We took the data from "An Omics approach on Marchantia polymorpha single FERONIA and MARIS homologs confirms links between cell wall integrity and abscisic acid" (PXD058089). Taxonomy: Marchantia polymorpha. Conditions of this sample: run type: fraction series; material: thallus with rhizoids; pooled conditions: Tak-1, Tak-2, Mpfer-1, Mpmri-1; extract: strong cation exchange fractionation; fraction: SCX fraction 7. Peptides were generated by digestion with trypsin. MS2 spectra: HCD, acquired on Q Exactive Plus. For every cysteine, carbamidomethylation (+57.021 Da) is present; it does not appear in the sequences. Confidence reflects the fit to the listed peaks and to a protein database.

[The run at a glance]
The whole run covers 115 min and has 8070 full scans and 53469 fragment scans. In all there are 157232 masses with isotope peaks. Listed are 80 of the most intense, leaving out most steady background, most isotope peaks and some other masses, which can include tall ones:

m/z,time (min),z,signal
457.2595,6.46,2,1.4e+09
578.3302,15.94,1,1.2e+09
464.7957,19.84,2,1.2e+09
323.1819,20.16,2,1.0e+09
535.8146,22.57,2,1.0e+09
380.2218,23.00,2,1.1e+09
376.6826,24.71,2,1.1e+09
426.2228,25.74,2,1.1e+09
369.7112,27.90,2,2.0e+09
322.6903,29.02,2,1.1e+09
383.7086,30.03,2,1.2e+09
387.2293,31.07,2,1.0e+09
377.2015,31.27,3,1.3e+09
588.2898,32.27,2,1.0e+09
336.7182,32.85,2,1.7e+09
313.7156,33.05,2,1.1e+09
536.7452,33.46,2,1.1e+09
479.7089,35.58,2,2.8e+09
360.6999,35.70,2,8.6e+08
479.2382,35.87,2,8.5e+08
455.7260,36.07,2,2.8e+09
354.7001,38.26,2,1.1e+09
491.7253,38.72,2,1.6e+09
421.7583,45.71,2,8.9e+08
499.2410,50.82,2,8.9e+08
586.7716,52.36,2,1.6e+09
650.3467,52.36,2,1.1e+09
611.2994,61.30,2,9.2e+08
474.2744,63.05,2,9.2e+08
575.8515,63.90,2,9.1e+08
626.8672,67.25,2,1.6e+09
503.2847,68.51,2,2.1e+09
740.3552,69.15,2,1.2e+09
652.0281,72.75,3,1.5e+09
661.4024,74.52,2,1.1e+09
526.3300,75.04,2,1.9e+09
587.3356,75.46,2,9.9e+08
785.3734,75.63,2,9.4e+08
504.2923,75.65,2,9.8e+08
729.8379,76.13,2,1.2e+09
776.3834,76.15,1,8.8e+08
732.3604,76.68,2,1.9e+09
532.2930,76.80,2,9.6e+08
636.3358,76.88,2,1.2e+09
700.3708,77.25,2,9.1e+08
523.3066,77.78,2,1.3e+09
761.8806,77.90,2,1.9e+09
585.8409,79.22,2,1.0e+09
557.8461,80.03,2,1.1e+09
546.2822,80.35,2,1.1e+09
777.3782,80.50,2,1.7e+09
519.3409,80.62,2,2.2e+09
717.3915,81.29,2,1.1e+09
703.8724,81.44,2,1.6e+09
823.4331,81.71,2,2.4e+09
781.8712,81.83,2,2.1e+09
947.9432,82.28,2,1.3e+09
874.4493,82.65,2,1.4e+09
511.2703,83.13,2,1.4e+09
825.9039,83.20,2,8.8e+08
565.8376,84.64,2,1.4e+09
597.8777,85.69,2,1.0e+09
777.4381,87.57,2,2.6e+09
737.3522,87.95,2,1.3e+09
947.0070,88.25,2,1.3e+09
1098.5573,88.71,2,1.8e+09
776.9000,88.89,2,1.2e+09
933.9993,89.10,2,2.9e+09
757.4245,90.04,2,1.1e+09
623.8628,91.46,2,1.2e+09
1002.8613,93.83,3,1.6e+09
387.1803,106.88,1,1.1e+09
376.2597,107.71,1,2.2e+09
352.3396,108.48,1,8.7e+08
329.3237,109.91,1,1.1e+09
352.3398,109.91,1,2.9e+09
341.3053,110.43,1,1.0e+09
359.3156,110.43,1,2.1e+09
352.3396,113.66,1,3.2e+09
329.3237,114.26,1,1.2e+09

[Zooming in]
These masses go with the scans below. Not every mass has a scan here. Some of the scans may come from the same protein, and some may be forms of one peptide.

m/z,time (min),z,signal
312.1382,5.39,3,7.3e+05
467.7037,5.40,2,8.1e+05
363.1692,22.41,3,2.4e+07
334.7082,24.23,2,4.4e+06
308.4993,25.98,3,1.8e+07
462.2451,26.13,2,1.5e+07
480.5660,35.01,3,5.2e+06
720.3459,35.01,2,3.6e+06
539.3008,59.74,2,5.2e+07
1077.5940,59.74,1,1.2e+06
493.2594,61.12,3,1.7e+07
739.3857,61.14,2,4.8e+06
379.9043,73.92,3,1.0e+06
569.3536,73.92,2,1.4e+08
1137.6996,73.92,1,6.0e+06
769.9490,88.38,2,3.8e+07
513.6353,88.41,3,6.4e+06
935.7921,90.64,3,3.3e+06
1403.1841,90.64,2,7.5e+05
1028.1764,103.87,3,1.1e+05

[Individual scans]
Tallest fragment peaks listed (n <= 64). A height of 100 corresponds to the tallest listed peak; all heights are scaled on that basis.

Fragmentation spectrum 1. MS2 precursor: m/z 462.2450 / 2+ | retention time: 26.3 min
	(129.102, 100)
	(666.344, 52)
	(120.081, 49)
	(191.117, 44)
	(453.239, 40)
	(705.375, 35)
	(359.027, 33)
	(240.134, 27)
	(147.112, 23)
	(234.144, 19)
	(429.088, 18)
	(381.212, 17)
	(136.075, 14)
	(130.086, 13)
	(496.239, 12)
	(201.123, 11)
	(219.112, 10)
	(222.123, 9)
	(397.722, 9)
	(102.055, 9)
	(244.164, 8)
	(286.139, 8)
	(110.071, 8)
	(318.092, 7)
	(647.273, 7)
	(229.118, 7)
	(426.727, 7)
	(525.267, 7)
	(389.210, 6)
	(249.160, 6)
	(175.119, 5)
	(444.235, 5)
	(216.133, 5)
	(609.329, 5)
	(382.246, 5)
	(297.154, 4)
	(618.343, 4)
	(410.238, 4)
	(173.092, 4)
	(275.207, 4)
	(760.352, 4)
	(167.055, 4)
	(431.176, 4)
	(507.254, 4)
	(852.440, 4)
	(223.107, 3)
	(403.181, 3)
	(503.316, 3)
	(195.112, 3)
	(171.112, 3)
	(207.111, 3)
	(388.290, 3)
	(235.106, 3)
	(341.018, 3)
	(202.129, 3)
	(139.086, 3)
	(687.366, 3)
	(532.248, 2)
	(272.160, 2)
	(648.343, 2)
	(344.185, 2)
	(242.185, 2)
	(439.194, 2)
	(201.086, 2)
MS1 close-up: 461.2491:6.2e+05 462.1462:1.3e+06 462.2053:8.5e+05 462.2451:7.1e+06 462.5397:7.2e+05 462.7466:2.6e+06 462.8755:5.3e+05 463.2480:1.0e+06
Labelled peaks: 129.102 y1-H2O, 120.081 immonium F, 191.117 a2, 453.239 prec-H2O^2, 705.375 y6, 147.112 y1, 130.086 y1-NH3, 219.112 b2, 318.092 int(SDD), 426.727 y7^2, 618.343 y5, 275.207 y2, 760.352 b7-NH3, 431.176 int(SDDL), 852.440 y7, 503.316 y4, 388.290 y3, 687.366 y6-H2O, 344.185 y6-H2O^2
Plausible peptides:
1. AFSDDLKK: almost certain

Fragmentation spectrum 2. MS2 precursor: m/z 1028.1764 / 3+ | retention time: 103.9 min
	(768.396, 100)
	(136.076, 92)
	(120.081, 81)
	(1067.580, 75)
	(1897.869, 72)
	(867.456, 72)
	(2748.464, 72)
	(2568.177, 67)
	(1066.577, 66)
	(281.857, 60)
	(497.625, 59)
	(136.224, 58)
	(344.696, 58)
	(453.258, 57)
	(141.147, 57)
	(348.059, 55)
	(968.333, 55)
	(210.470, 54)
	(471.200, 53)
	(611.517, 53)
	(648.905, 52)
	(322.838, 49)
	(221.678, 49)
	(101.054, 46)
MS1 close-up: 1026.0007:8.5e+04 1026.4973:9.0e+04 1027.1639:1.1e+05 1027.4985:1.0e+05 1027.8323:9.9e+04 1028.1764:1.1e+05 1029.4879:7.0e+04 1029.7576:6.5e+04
Labelled peaks: nothing assigned
Plausible peptides: unidentified

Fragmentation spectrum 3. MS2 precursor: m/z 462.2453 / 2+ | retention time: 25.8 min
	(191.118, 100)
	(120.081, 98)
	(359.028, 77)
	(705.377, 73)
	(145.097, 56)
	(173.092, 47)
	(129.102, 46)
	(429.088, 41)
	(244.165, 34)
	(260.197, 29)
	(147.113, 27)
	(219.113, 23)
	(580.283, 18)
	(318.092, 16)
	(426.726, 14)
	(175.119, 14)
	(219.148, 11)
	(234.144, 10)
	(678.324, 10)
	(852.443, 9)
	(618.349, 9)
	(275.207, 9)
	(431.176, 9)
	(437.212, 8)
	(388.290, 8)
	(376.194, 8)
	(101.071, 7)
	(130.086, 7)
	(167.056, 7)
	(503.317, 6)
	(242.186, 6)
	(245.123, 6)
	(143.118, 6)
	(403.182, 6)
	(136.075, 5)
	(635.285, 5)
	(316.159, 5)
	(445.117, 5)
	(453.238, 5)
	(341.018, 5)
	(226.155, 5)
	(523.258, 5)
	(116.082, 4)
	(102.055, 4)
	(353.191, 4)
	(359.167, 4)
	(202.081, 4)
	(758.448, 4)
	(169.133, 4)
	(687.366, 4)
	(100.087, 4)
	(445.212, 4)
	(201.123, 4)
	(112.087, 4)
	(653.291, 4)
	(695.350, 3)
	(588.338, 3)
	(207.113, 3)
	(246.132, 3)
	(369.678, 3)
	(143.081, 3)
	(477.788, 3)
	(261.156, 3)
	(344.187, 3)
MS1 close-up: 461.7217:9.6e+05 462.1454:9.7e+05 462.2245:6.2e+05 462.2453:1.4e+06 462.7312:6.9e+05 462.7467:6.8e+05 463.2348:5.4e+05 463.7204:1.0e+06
Same precursor as scan 1. Recurring here: that scan's y1, y2, y3, y4, y5, y6, y7 and y7^2.
Labelled peaks: 191.118 a2, 120.081 immonium F, 705.377 y6, 129.102 y1-H2O, 147.113 y1, 219.113 b2, 318.092 int(SDD), 426.726 y7^2, 852.443 y7, 618.349 y5, 275.207 y2, 431.176 int(SDDL), 388.290 y3, 130.086 y1-NH3, 503.317 y4, 242.186 int(LK), 453.238 prec-H2O^2, 353.191 y6^2, 687.366 y6-H2O, 344.187 y6-H2O^2
Plausible peptides:
1. AFSDDLKK: almost certain

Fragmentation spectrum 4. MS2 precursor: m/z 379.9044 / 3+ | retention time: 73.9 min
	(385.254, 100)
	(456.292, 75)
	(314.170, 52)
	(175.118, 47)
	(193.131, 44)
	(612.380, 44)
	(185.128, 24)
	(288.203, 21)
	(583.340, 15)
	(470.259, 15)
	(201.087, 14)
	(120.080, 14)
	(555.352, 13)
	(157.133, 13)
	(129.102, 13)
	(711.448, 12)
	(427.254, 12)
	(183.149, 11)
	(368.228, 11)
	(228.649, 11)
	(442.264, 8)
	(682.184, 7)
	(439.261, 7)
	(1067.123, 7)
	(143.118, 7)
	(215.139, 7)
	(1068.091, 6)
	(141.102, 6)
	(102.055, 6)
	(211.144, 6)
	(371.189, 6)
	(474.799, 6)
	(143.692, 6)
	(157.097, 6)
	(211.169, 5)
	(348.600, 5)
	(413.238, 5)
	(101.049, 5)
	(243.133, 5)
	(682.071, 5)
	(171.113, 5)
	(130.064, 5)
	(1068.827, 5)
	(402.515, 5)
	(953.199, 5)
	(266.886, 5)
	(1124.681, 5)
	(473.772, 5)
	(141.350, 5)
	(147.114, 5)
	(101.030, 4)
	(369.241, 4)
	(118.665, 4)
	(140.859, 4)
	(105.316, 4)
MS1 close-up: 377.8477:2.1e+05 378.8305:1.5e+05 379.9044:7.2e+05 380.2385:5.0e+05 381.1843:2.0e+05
Labelled peaks: 385.254 y3, 456.292 y4, 314.170 b3, 175.118 y1, 193.131 y3^2, 612.380 y6, 185.128 b2, 288.203 y2, 583.340 b6, 201.087 int(AE), 157.133 a2, 129.102 int(VG-CO), 711.448 y7, 427.254 b4, 183.149 int(PI-CO), 368.228 y3-NH3, 228.649 y4^2, 439.261 y4-NH3, 143.118 int(VA-CO), 215.139 int(EI-CO), 102.055 immonium E, 211.144 int(PI), 157.097 int(VG), 413.238 int(AEIV), 243.133 int(EI), 171.113 int(VA)
Plausible peptides:
1. IAEIVGVAPIR: almost certain

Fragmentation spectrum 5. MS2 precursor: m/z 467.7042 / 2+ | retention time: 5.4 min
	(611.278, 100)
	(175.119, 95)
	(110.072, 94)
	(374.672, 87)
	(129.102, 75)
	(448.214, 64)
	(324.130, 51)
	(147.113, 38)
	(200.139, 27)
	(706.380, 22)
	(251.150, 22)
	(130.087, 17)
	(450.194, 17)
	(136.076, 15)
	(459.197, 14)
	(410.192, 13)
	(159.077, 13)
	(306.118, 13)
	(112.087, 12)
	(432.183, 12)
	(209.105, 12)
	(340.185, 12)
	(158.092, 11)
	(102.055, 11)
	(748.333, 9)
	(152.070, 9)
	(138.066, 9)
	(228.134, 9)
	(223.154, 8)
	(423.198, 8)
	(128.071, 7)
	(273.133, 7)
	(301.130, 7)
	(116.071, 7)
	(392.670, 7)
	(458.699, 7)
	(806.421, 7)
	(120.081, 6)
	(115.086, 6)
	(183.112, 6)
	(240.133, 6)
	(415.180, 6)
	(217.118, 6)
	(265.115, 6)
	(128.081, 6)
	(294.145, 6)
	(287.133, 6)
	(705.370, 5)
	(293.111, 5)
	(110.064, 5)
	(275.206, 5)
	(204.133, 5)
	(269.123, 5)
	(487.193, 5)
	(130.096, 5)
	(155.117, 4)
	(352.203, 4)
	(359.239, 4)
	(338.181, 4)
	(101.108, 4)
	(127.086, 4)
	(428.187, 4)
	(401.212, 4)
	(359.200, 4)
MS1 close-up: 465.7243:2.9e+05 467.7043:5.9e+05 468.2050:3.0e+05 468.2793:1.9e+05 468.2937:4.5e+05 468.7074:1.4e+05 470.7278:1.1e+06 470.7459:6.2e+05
Labelled peaks: 611.278 y5, 175.119 y1, 110.072 immonium H, 374.672 y6^2, 448.214 y4, 324.130 b3, 136.076 immonium Y, 459.197 a4, 410.192 y7^2, 159.077 a2, 306.118 b3-H2O, 112.087 immonium R-NH3, 209.105 int(AH), 158.092 y1-NH3, 102.055 immonium E, 748.333 y6, 273.133 int(HY-CO), 301.130 int(HY), 458.699 prec-H2O^2, 287.133 y2-NH3, 487.193 b4
Plausible peptides:
1. DAHYGSER: almost certain

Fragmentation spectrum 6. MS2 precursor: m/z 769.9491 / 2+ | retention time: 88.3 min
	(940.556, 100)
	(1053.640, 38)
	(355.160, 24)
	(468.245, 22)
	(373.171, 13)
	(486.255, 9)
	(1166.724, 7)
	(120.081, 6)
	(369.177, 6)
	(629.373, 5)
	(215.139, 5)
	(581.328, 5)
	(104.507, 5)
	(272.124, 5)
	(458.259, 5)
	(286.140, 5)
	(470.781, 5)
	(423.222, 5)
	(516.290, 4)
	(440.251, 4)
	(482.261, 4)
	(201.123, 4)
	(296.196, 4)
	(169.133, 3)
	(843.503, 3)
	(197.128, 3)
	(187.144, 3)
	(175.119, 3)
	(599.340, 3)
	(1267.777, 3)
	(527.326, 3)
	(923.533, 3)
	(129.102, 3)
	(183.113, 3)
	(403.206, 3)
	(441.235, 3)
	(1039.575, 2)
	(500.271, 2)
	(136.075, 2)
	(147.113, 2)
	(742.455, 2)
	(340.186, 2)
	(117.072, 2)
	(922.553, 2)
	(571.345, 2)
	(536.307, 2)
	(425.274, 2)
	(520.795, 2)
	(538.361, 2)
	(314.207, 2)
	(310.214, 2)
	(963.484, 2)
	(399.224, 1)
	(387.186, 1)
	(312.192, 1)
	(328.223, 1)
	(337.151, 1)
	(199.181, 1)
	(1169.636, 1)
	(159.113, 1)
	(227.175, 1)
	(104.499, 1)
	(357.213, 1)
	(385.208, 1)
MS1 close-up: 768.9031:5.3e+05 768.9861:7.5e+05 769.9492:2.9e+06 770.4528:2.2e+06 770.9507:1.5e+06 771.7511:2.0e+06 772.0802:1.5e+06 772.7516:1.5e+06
Labelled peaks: 940.556 y8, 1053.640 y9, 355.160 b4-H2O, 468.245 b5-H2O, 373.171 b4, 486.255 b5, 1166.724 y10, 629.373 y5, 215.139 int(TI), 581.328 b6-H2O, 272.124 b3, 458.259 a5, 470.781 y8^2, 516.290 y4, 201.123 int(VT), 296.196 int(VTI-H2O), 843.503 y7, 197.128 int(TI-H2O), 187.144 int(TI-CO), 175.119 y1, 599.340 b6, 1267.777 y11, 527.326 y9^2, 923.533 y8-NH3, 183.113 int(VT-H2O), 403.206 y3, 742.455 y6, 922.553 y8-H2O, 571.345 a6, 425.274 int(TILP), 538.361 int(PTLII), 314.207 int(VTI), 310.214 int(TIL-H2O), 312.192 int(LPT), 328.223 int(TIL), 199.181 int(IL-CO), 227.175 int(IL)
Plausible peptides:
1. GDVTILPTLIINNR: almost certain

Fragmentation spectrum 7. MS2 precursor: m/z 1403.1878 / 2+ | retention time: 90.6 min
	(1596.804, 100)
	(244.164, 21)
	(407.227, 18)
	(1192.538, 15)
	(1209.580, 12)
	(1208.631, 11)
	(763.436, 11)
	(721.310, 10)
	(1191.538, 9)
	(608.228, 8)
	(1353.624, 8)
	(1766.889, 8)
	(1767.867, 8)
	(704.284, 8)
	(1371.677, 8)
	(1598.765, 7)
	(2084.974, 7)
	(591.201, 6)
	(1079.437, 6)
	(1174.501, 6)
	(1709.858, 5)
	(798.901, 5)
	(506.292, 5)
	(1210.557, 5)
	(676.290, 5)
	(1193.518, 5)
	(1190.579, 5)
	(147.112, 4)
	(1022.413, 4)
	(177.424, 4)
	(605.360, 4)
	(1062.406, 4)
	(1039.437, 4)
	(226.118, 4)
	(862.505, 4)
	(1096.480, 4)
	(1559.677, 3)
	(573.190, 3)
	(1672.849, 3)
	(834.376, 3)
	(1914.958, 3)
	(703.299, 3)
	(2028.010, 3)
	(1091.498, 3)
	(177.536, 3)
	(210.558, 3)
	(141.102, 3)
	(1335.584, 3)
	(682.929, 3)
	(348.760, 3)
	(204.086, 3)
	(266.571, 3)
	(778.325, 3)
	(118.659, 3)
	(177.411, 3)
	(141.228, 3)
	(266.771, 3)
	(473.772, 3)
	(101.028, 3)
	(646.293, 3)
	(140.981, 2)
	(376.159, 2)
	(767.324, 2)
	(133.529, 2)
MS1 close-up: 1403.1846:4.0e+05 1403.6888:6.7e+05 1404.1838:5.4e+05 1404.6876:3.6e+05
Labelled peaks: 1596.804 y15, 244.164 y2, 407.227 y3, 1192.538 b12-NH3, 1208.631 y12, 763.436 y7, 721.310 b7, 1191.538 b12-H2O, 608.228 b6, 1766.889 y17, 704.284 b7-NH3, 1371.677 y13, 591.201 b6-NH3, 1079.437 b11-NH3, 1709.858 y16, 798.901 y15^2, 506.292 y4, 147.112 y1, 1022.413 b10-NH3, 605.360 y5, 1039.437 b10, 226.118 int(PQ), 862.505 y8, 1096.480 b11, 703.299 b7-H2O, 2028.010 y19, 778.325 b8, 376.159 int(GNFG)
Plausible peptides:
1. GNYDSAIGNFGIPQYGGTMVGTVVYPK: almost certain

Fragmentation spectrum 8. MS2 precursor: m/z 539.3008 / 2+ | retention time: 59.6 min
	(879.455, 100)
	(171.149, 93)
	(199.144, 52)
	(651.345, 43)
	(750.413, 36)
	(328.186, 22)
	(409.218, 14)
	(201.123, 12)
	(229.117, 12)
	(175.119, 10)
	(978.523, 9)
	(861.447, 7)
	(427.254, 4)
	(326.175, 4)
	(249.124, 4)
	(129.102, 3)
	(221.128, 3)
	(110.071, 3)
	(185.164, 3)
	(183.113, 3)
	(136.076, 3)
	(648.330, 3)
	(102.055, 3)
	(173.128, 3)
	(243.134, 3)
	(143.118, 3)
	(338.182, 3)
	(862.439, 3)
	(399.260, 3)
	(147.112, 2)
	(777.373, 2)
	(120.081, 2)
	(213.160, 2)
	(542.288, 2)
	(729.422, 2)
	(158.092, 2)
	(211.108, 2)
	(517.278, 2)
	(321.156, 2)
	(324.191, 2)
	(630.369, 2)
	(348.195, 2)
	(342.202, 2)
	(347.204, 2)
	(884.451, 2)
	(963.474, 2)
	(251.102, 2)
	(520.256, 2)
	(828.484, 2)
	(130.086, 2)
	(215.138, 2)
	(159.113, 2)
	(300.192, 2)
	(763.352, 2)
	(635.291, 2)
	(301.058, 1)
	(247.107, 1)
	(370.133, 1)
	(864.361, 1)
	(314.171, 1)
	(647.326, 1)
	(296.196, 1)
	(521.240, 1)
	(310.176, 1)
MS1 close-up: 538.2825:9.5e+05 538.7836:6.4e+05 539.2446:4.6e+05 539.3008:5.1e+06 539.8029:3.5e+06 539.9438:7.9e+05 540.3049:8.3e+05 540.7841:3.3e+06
Labelled peaks: 879.455 y7, 171.149 a2, 199.144 b2, 651.345 y5, 750.413 y6, 328.186 b3, 409.218 y3, 201.123 int(VE-CO), 229.117 int(VE), 175.119 y1, 978.523 y8, 861.447 y7-H2O, 427.254 b4, 326.175 y5^2, 185.164 int(VI-CO), 136.076 immonium Y, 102.055 immonium E, 243.134 int(IE), 338.182 y2, 399.260 a4, 213.160 int(VI), 158.092 y1-NH3, 211.108 int(VE-H2O), 321.156 y2-NH3, 324.191 int(EVI-H2O), 342.202 int(EVI), 215.138 int(IE-CO), 300.192 a3, 314.171 int(IEA), 310.176 b3-H2O
Plausible peptides:
1. VVEVIEAYR: almost certain

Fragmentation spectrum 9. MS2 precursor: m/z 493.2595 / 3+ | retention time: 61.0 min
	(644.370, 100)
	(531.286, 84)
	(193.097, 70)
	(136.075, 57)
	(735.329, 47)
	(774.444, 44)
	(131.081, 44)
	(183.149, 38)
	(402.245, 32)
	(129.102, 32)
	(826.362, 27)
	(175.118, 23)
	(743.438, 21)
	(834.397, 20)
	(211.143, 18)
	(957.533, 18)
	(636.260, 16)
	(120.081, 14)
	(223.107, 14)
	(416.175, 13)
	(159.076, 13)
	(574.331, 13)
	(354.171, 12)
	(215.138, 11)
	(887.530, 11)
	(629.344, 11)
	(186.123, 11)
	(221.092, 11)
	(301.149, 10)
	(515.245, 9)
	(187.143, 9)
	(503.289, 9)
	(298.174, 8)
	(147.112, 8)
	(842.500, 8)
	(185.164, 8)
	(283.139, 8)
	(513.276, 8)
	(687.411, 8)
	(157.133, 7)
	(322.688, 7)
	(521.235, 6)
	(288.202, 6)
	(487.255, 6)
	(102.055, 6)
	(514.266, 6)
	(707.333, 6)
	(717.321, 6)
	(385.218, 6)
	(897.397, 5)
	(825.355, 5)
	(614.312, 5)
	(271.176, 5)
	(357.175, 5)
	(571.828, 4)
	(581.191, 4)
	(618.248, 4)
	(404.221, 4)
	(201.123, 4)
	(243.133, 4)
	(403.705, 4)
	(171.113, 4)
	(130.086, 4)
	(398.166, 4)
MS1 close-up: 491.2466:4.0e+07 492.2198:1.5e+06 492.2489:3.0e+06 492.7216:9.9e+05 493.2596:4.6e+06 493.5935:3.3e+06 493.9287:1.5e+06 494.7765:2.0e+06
Labelled peaks: 644.370 y5, 531.286 y4, 193.097 a2, 136.075 immonium Y, 735.329 b7, 402.245 y3, 175.118 y1, 743.438 y6, 834.397 b8, 957.533 y8, 636.260 b6, 416.175 int(DGKD), 215.138 int(IE-CO), 629.344 y11^2, 186.123 int(GK), 221.092 b2, 301.149 int(DGK), 842.500 y7, 513.276 y4-H2O, 322.688 y5^2, 521.235 b5, 288.202 y2, 487.255 prec-H2O^3, 102.055 immonium E, 514.266 y4-NH3, 707.333 a7, 717.321 b7-H2O, 385.218 y3-NH3, 271.176 y2-NH3, 357.175 int(IEN), 571.828 y10^2, 618.248 b6-H2O, 243.133 int(IE)
Plausible peptides:
1. GYDGKDVVIENLR: almost certain

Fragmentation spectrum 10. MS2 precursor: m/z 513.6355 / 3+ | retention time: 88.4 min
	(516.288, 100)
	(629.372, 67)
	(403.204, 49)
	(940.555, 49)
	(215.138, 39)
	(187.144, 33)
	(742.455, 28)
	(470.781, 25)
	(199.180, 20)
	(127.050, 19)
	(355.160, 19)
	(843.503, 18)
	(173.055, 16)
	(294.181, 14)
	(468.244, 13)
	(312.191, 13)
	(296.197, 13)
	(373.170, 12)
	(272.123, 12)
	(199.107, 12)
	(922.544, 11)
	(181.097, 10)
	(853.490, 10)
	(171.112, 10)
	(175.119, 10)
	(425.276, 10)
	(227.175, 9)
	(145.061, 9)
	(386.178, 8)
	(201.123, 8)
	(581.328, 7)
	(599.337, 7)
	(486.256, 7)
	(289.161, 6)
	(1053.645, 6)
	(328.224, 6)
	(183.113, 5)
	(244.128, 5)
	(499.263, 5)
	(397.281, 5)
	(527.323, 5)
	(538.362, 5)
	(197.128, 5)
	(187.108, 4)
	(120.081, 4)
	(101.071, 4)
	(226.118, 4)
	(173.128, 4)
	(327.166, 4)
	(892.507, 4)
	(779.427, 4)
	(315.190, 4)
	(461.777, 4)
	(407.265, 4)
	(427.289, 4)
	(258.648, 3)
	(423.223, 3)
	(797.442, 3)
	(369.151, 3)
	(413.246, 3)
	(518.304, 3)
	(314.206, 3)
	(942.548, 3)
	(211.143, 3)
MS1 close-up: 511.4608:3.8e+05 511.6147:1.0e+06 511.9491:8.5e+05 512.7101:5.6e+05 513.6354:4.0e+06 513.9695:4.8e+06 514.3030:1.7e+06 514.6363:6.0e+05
The same neutral mass as scan 6, at another charge and at about the same time. Recurring here: that scan's y4, y5, y6, y7, y8, y8^2, y9 and y9^2.
Labelled peaks: 516.288 y4, 629.372 y5, 403.204 y3, 940.555 y8, 215.138 int(TI), 187.144 int(TI-CO), 742.455 y6, 470.781 y8^2, 199.180 int(IL-CO), 355.160 b4-H2O, 843.503 y7, 173.055 b2, 294.181 int(LPT-H2O), 468.244 b5-H2O, 312.191 int(LPT), 296.197 int(VTI-H2O), 373.170 b4, 272.123 b3, 199.107 int(PT), 922.544 y8-H2O, 181.097 int(PT-H2O), 171.112 int(PT-CO), 175.119 y1, 425.276 int(TILP), 227.175 int(IL), 145.061 a2, 386.178 y3-NH3, 201.123 int(VT), 581.328 b6-H2O, 599.337 b6, 486.256 b5, 289.161 y2, 1053.645 y9, 328.224 int(TIL), 183.113 int(VT-H2O), 244.128 a3, 499.263 y4-NH3, 527.323 y9^2, 538.362 int(PTLII), 197.128 int(TI-H2O), 173.128 int(VT-CO), 892.507 b9-H2O, 779.427 b8-H2O, 315.190 y5^2, 461.777 y8-H2O^2, 427.289 int(VTIL), 258.648 y4^2, 797.442 b8, 413.246 y7-H2O^2, 314.206 int(VTI), 211.143 int(LP)
Plausible peptides:
1. GDVTILPTLIINNR: almost certain

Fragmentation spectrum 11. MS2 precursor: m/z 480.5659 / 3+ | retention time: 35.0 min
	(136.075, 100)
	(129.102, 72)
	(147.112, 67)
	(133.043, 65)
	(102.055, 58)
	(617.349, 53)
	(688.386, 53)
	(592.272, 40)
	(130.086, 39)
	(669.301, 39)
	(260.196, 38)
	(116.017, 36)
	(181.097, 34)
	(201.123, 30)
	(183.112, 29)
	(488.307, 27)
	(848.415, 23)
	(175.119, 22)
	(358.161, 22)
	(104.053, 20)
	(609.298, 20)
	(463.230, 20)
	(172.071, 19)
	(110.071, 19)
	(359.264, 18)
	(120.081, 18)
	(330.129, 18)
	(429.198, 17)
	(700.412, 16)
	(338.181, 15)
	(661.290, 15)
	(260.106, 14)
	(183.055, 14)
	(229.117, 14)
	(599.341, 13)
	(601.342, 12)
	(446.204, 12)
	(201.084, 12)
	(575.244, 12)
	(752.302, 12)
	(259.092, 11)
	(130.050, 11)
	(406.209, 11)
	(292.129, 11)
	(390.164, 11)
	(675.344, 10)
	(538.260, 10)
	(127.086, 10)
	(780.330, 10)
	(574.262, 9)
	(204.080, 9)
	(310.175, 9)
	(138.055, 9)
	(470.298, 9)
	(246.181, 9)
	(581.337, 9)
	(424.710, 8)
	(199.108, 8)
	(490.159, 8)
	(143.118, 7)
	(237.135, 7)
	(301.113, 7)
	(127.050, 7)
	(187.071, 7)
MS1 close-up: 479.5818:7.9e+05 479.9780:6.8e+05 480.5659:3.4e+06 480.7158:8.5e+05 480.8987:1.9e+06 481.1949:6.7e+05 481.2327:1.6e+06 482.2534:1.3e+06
Labelled peaks: 136.075 immonium Y, 129.102 y1-H2O, 147.112 y1, 133.043 immonium C(cam), 102.055 immonium E, 617.349 y5, 688.386 y6, 592.272 b5, 130.086 y1-NH3, 260.196 y2, 201.123 int(EV-CO), 488.307 y4, 848.415 y7, 358.161 int(EEV), 463.230 b4, 172.071 int(NG), 359.264 y3, 330.129 int(AEE), 429.198 int(AEEV), 229.117 int(EV), 599.341 y5-H2O, 446.204 b4-NH3, 575.244 b5-NH3, 752.302 b6, 259.092 int(EE), 406.209 b3, 574.262 b5-H2O, 470.298 y4-H2O, 424.710 y7^2, 490.159 int(ECAE), 301.113 int(NGE), 187.071 int(GE)
Plausible peptides:
1. KYNGECAEEVIK: almost certain

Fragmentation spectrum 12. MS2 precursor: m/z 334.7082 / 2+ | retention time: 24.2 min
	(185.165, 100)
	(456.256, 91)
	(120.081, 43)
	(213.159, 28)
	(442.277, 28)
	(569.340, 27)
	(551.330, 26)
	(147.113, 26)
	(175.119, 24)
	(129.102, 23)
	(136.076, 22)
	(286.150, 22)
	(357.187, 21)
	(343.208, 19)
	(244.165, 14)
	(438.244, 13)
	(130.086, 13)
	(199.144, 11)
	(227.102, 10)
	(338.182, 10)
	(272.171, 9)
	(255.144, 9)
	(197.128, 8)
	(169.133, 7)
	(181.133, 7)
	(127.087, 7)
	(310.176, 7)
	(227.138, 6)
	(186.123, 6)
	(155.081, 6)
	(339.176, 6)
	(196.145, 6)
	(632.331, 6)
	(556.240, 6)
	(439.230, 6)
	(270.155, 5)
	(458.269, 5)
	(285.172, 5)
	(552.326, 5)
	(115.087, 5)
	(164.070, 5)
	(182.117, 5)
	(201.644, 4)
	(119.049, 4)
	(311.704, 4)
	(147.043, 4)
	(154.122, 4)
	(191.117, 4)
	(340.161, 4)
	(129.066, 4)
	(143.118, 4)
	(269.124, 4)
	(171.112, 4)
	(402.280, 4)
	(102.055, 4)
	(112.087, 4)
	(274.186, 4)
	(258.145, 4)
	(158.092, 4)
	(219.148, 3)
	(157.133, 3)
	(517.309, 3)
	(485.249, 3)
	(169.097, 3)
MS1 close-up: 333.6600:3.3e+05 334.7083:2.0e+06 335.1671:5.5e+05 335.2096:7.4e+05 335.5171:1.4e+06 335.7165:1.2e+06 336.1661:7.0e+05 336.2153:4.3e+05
Labelled peaks: nothing assigned
Plausible peptides: not identified

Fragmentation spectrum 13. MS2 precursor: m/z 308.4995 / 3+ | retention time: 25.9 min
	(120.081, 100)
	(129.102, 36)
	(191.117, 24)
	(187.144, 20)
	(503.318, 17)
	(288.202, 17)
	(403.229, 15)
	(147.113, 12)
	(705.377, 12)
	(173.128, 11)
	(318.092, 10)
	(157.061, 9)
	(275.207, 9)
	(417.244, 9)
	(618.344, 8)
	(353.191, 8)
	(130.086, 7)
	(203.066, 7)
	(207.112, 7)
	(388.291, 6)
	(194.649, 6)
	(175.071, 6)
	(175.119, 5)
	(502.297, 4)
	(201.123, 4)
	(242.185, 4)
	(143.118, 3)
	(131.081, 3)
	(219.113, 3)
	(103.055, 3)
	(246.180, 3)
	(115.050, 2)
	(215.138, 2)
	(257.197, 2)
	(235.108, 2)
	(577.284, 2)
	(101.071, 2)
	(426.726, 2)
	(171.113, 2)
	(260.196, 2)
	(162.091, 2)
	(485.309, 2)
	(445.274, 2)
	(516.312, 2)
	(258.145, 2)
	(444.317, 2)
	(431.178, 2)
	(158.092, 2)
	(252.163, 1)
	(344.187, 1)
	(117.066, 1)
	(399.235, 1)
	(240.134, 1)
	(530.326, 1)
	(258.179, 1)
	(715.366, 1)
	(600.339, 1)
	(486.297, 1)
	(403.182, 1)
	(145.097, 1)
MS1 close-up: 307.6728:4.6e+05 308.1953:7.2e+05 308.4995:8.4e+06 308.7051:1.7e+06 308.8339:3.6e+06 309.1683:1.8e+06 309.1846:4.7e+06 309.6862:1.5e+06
Same neutral mass as scan 3, in a different charge state and at about the same time. Recurring here: that scan's y1, y2, y3, y4, y5, y6, y6^2 and y7^2.
Labelled peaks: 120.081 immonium F, 129.102 y1-H2O, 191.117 a2, 503.318 y4, 147.113 y1, 705.377 y6, 318.092 int(SDD), 275.207 y2, 618.344 y5, 353.191 y6^2, 130.086 y1-NH3, 203.066 int(SD), 207.112 int(FS-CO), 388.291 y3, 194.649 y3^2, 175.071 int(SD-CO), 242.185 int(LK), 219.113 b2, 257.197 y2-H2O, 235.108 int(FS), 426.726 y7^2, 485.309 y4-H2O, 431.178 int(SDDL), 252.163 y4^2, 344.187 y6-H2O^2, 258.179 y2-NH3, 600.339 y5-H2O
Plausible peptides:
1. AFSDDLKK: almost certain

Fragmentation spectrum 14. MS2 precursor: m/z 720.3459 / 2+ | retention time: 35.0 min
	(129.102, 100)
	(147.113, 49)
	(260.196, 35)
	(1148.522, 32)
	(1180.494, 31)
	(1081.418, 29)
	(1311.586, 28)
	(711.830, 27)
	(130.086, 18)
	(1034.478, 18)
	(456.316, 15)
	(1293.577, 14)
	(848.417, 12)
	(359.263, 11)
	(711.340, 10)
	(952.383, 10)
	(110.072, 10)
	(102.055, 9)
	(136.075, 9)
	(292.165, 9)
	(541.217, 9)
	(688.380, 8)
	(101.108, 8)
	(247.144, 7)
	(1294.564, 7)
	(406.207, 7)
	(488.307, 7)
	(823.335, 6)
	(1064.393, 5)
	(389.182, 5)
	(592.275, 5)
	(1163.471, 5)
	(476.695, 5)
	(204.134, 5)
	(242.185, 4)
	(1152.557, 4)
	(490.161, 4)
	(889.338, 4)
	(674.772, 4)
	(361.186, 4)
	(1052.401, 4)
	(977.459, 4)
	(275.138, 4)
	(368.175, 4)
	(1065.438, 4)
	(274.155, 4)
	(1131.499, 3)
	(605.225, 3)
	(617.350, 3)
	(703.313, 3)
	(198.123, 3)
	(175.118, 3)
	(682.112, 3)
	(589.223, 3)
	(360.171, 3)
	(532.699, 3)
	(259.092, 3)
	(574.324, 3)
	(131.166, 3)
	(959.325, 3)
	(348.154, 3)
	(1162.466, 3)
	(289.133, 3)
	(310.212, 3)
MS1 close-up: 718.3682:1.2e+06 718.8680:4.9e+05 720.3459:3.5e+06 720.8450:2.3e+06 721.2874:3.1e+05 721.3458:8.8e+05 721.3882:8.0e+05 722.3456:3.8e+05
The same neutral mass as scan 11, at another charge and at about the same time. The peaks in common include scan 11's b5, y1, y2, y3, y4, y5, y6 and y7.
Labelled peaks: 129.102 y1-H2O, 147.113 y1, 260.196 y2, 1148.522 y10, 1180.494 b10, 1081.418 b9, 1311.586 y11, 711.830 prec-NH3^2, 130.086 y1-NH3, 1034.478 y9, 1293.577 b11, 848.417 y7, 359.263 y3, 711.340 prec-H2O^2, 952.383 b8, 102.055 immonium E, 136.075 immonium Y, 292.165 b2, 541.217 b9^2, 688.380 y6, 101.108 a1, 1294.564 y11-NH3, 406.207 b3, 488.307 y4, 823.335 b7, 1064.393 b9-NH3, 389.182 b3-NH3, 592.275 b5, 1163.471 b10-NH3, 476.695 b8^2, 242.185 y2-H2O, 490.161 int(ECAE), 977.459 y8, 275.138 b2-NH3, 274.155 b2-H2O, 1131.499 y10-NH3, 617.350 y5, 532.699 b9-NH3^2, 259.092 int(EE)
Plausible peptides:
1. KYNGECAEEVIK: almost certain

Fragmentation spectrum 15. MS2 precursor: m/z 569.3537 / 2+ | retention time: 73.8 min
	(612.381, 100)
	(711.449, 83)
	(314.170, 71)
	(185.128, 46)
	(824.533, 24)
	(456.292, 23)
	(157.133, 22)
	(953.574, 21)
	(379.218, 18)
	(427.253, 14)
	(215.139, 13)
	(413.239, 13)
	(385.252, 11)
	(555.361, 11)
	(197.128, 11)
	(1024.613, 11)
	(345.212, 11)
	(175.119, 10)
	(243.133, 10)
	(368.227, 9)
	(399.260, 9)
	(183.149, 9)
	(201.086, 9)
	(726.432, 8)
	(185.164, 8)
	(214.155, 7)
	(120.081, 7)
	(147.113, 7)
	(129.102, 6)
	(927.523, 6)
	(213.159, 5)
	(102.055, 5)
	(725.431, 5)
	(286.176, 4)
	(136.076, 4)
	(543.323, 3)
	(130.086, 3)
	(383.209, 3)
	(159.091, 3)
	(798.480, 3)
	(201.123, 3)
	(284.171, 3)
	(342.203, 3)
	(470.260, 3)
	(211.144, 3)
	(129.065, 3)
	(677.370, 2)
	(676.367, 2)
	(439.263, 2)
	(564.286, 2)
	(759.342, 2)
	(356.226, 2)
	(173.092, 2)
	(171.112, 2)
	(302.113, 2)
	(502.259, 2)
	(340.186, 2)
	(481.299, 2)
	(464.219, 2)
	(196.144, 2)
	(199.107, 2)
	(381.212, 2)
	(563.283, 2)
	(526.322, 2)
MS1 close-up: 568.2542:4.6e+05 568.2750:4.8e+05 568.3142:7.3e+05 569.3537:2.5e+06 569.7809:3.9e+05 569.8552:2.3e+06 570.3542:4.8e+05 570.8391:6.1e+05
The same neutral mass as scan 4, in a different charge state and at about the same time. The peaks in common include that scan's b2, b3, b4, y1, y3, y4, y6 and y7.
Labelled peaks: 612.381 y6, 711.449 y7, 314.170 b3, 185.128 b2, 824.533 y8, 456.292 y4, 157.133 a2, 953.574 y9, 427.253 b4, 215.139 int(EI-CO), 413.239 int(AEIV), 385.252 y3, 555.361 y5, 1024.613 y10, 175.119 y1, 243.133 int(EI), 368.227 y3-NH3, 399.260 a4, 183.149 int(PI-CO), 201.086 int(AE), 185.164 int(IV-CO), 213.159 int(IV), 102.055 immonium E, 286.176 a3, 342.203 int(EIV), 211.144 int(PI), 439.263 y4-NH3, 356.226 y7^2, 173.092 int(AE-CO), 171.112 int(VA), 526.322 b5
Plausible peptides:
1. IAEIVGVAPIR: almost certain

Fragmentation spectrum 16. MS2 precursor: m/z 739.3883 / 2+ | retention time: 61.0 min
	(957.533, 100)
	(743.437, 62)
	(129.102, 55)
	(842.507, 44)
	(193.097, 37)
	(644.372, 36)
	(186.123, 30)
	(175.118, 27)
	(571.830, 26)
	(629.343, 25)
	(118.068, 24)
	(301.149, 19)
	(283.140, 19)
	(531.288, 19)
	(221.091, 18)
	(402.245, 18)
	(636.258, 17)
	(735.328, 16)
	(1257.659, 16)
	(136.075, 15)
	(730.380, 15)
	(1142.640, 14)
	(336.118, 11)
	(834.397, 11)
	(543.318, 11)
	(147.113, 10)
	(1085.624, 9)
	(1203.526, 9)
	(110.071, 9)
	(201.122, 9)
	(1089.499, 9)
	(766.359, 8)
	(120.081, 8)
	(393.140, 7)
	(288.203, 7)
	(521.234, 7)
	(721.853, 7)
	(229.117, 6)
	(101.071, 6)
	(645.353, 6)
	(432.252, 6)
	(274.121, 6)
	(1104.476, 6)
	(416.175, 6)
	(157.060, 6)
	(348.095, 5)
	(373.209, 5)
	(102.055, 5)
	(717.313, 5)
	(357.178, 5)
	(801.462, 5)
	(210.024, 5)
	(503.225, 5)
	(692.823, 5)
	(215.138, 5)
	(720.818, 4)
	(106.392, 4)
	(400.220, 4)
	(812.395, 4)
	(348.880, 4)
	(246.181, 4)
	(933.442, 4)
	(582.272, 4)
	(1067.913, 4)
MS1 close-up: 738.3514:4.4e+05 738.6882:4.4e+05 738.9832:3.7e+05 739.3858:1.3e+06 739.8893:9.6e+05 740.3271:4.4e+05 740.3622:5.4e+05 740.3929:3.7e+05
The same neutral mass as scan 9, at another charge and at about the same time. The peaks in common include that scan's y3, y4, y5, y6, y7, y8, y10^2 and y11^2.
Labelled peaks: 957.533 y8, 743.437 y6, 842.507 y7, 193.097 a2, 644.372 y5, 186.123 int(GK), 175.118 y1, 571.830 y10^2, 629.343 y11^2, 301.149 int(DGK), 531.288 y4, 221.091 b2, 402.245 y3, 636.258 b6, 735.328 b7, 1257.659 y11, 136.075 immonium Y, 730.380 prec-H2O^2, 1142.640 y10, 336.118 b3, 834.397 b8, 543.318 y9^2, 1085.624 y9, 393.140 b4, 288.203 y2, 521.234 b5, 416.175 int(DGKD), 102.055 immonium E, 717.313 b7-H2O, 357.178 int(IEN), 503.225 b5-H2O, 400.220 int(GKDV)
Plausible peptides:
1. GYDGKDVVIENLR: almost certain

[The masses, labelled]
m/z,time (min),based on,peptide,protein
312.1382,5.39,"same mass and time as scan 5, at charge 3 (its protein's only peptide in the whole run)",DAHYGSER,Phospholipid-transporting ATPase (A0A176VVT2) (rests on one peptide)
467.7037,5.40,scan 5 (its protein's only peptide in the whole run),DAHYGSER,Phospholipid-transporting ATPase (A0A176VVT2) (rests on one peptide)
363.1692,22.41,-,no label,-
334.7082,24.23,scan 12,no label,-
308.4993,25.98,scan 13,AFSDDLKK,Uncharacterized protein (A0A176VEX3)
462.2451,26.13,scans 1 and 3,AFSDDLKK,Uncharacterized protein (A0A176VEX3)
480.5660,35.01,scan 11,KYNGECAEEVIK,Uncharacterized protein (A0A176VEX3)
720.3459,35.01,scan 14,KYNGECAEEVIK,Uncharacterized protein (A0A176VEX3)
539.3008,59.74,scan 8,VVEVIEAYR,Uncharacterized protein (A0AAF6AJW5)
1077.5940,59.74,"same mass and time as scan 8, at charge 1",VVEVIEAYR,Uncharacterized protein (A0AAF6AJW5)
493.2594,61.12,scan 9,GYDGKDVVIENLR,Uncharacterized protein (A0A176VEX3)
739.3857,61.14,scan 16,GYDGKDVVIENLR,Uncharacterized protein (A0A176VEX3)
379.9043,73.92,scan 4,IAEIVGVAPIR,Uncharacterized protein (A0AAF6AJW5)
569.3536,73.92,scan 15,IAEIVGVAPIR,Uncharacterized protein (A0AAF6AJW5)
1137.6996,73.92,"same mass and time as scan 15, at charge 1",IAEIVGVAPIR,Uncharacterized protein (A0AAF6AJW5)
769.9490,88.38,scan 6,GDVTILPTLIINNR,Uncharacterized protein (A0A176VEX3)
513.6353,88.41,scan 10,GDVTILPTLIINNR,Uncharacterized protein (A0A176VEX3)
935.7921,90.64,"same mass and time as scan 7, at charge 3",GNYDSAIGNFGIPQYGGTMVGTVVYPK,Uncharacterized protein (A0A176VEX3)
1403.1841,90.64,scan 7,GNYDSAIGNFGIPQYGGTMVGTVVYPK,Uncharacterized protein (A0A176VEX3)
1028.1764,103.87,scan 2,no label,-

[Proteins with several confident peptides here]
- Scans 1, 3, 6, 7, 9, 10, 11, 13, 14 and 16: 5 peptides of Uncharacterized protein (AXG93_698s1190, A0A176VEX3). These scans cover residues 100-126, 214-221, 328-340, 374-385 and 424-437 of its 687 residues.
- Scans 4, 8 and 15: 2 peptides of Uncharacterized protein (Mp_1g00250, A0AAF6AJW5). These scans cover residues 113-123 and 223-231 of its 272 residues.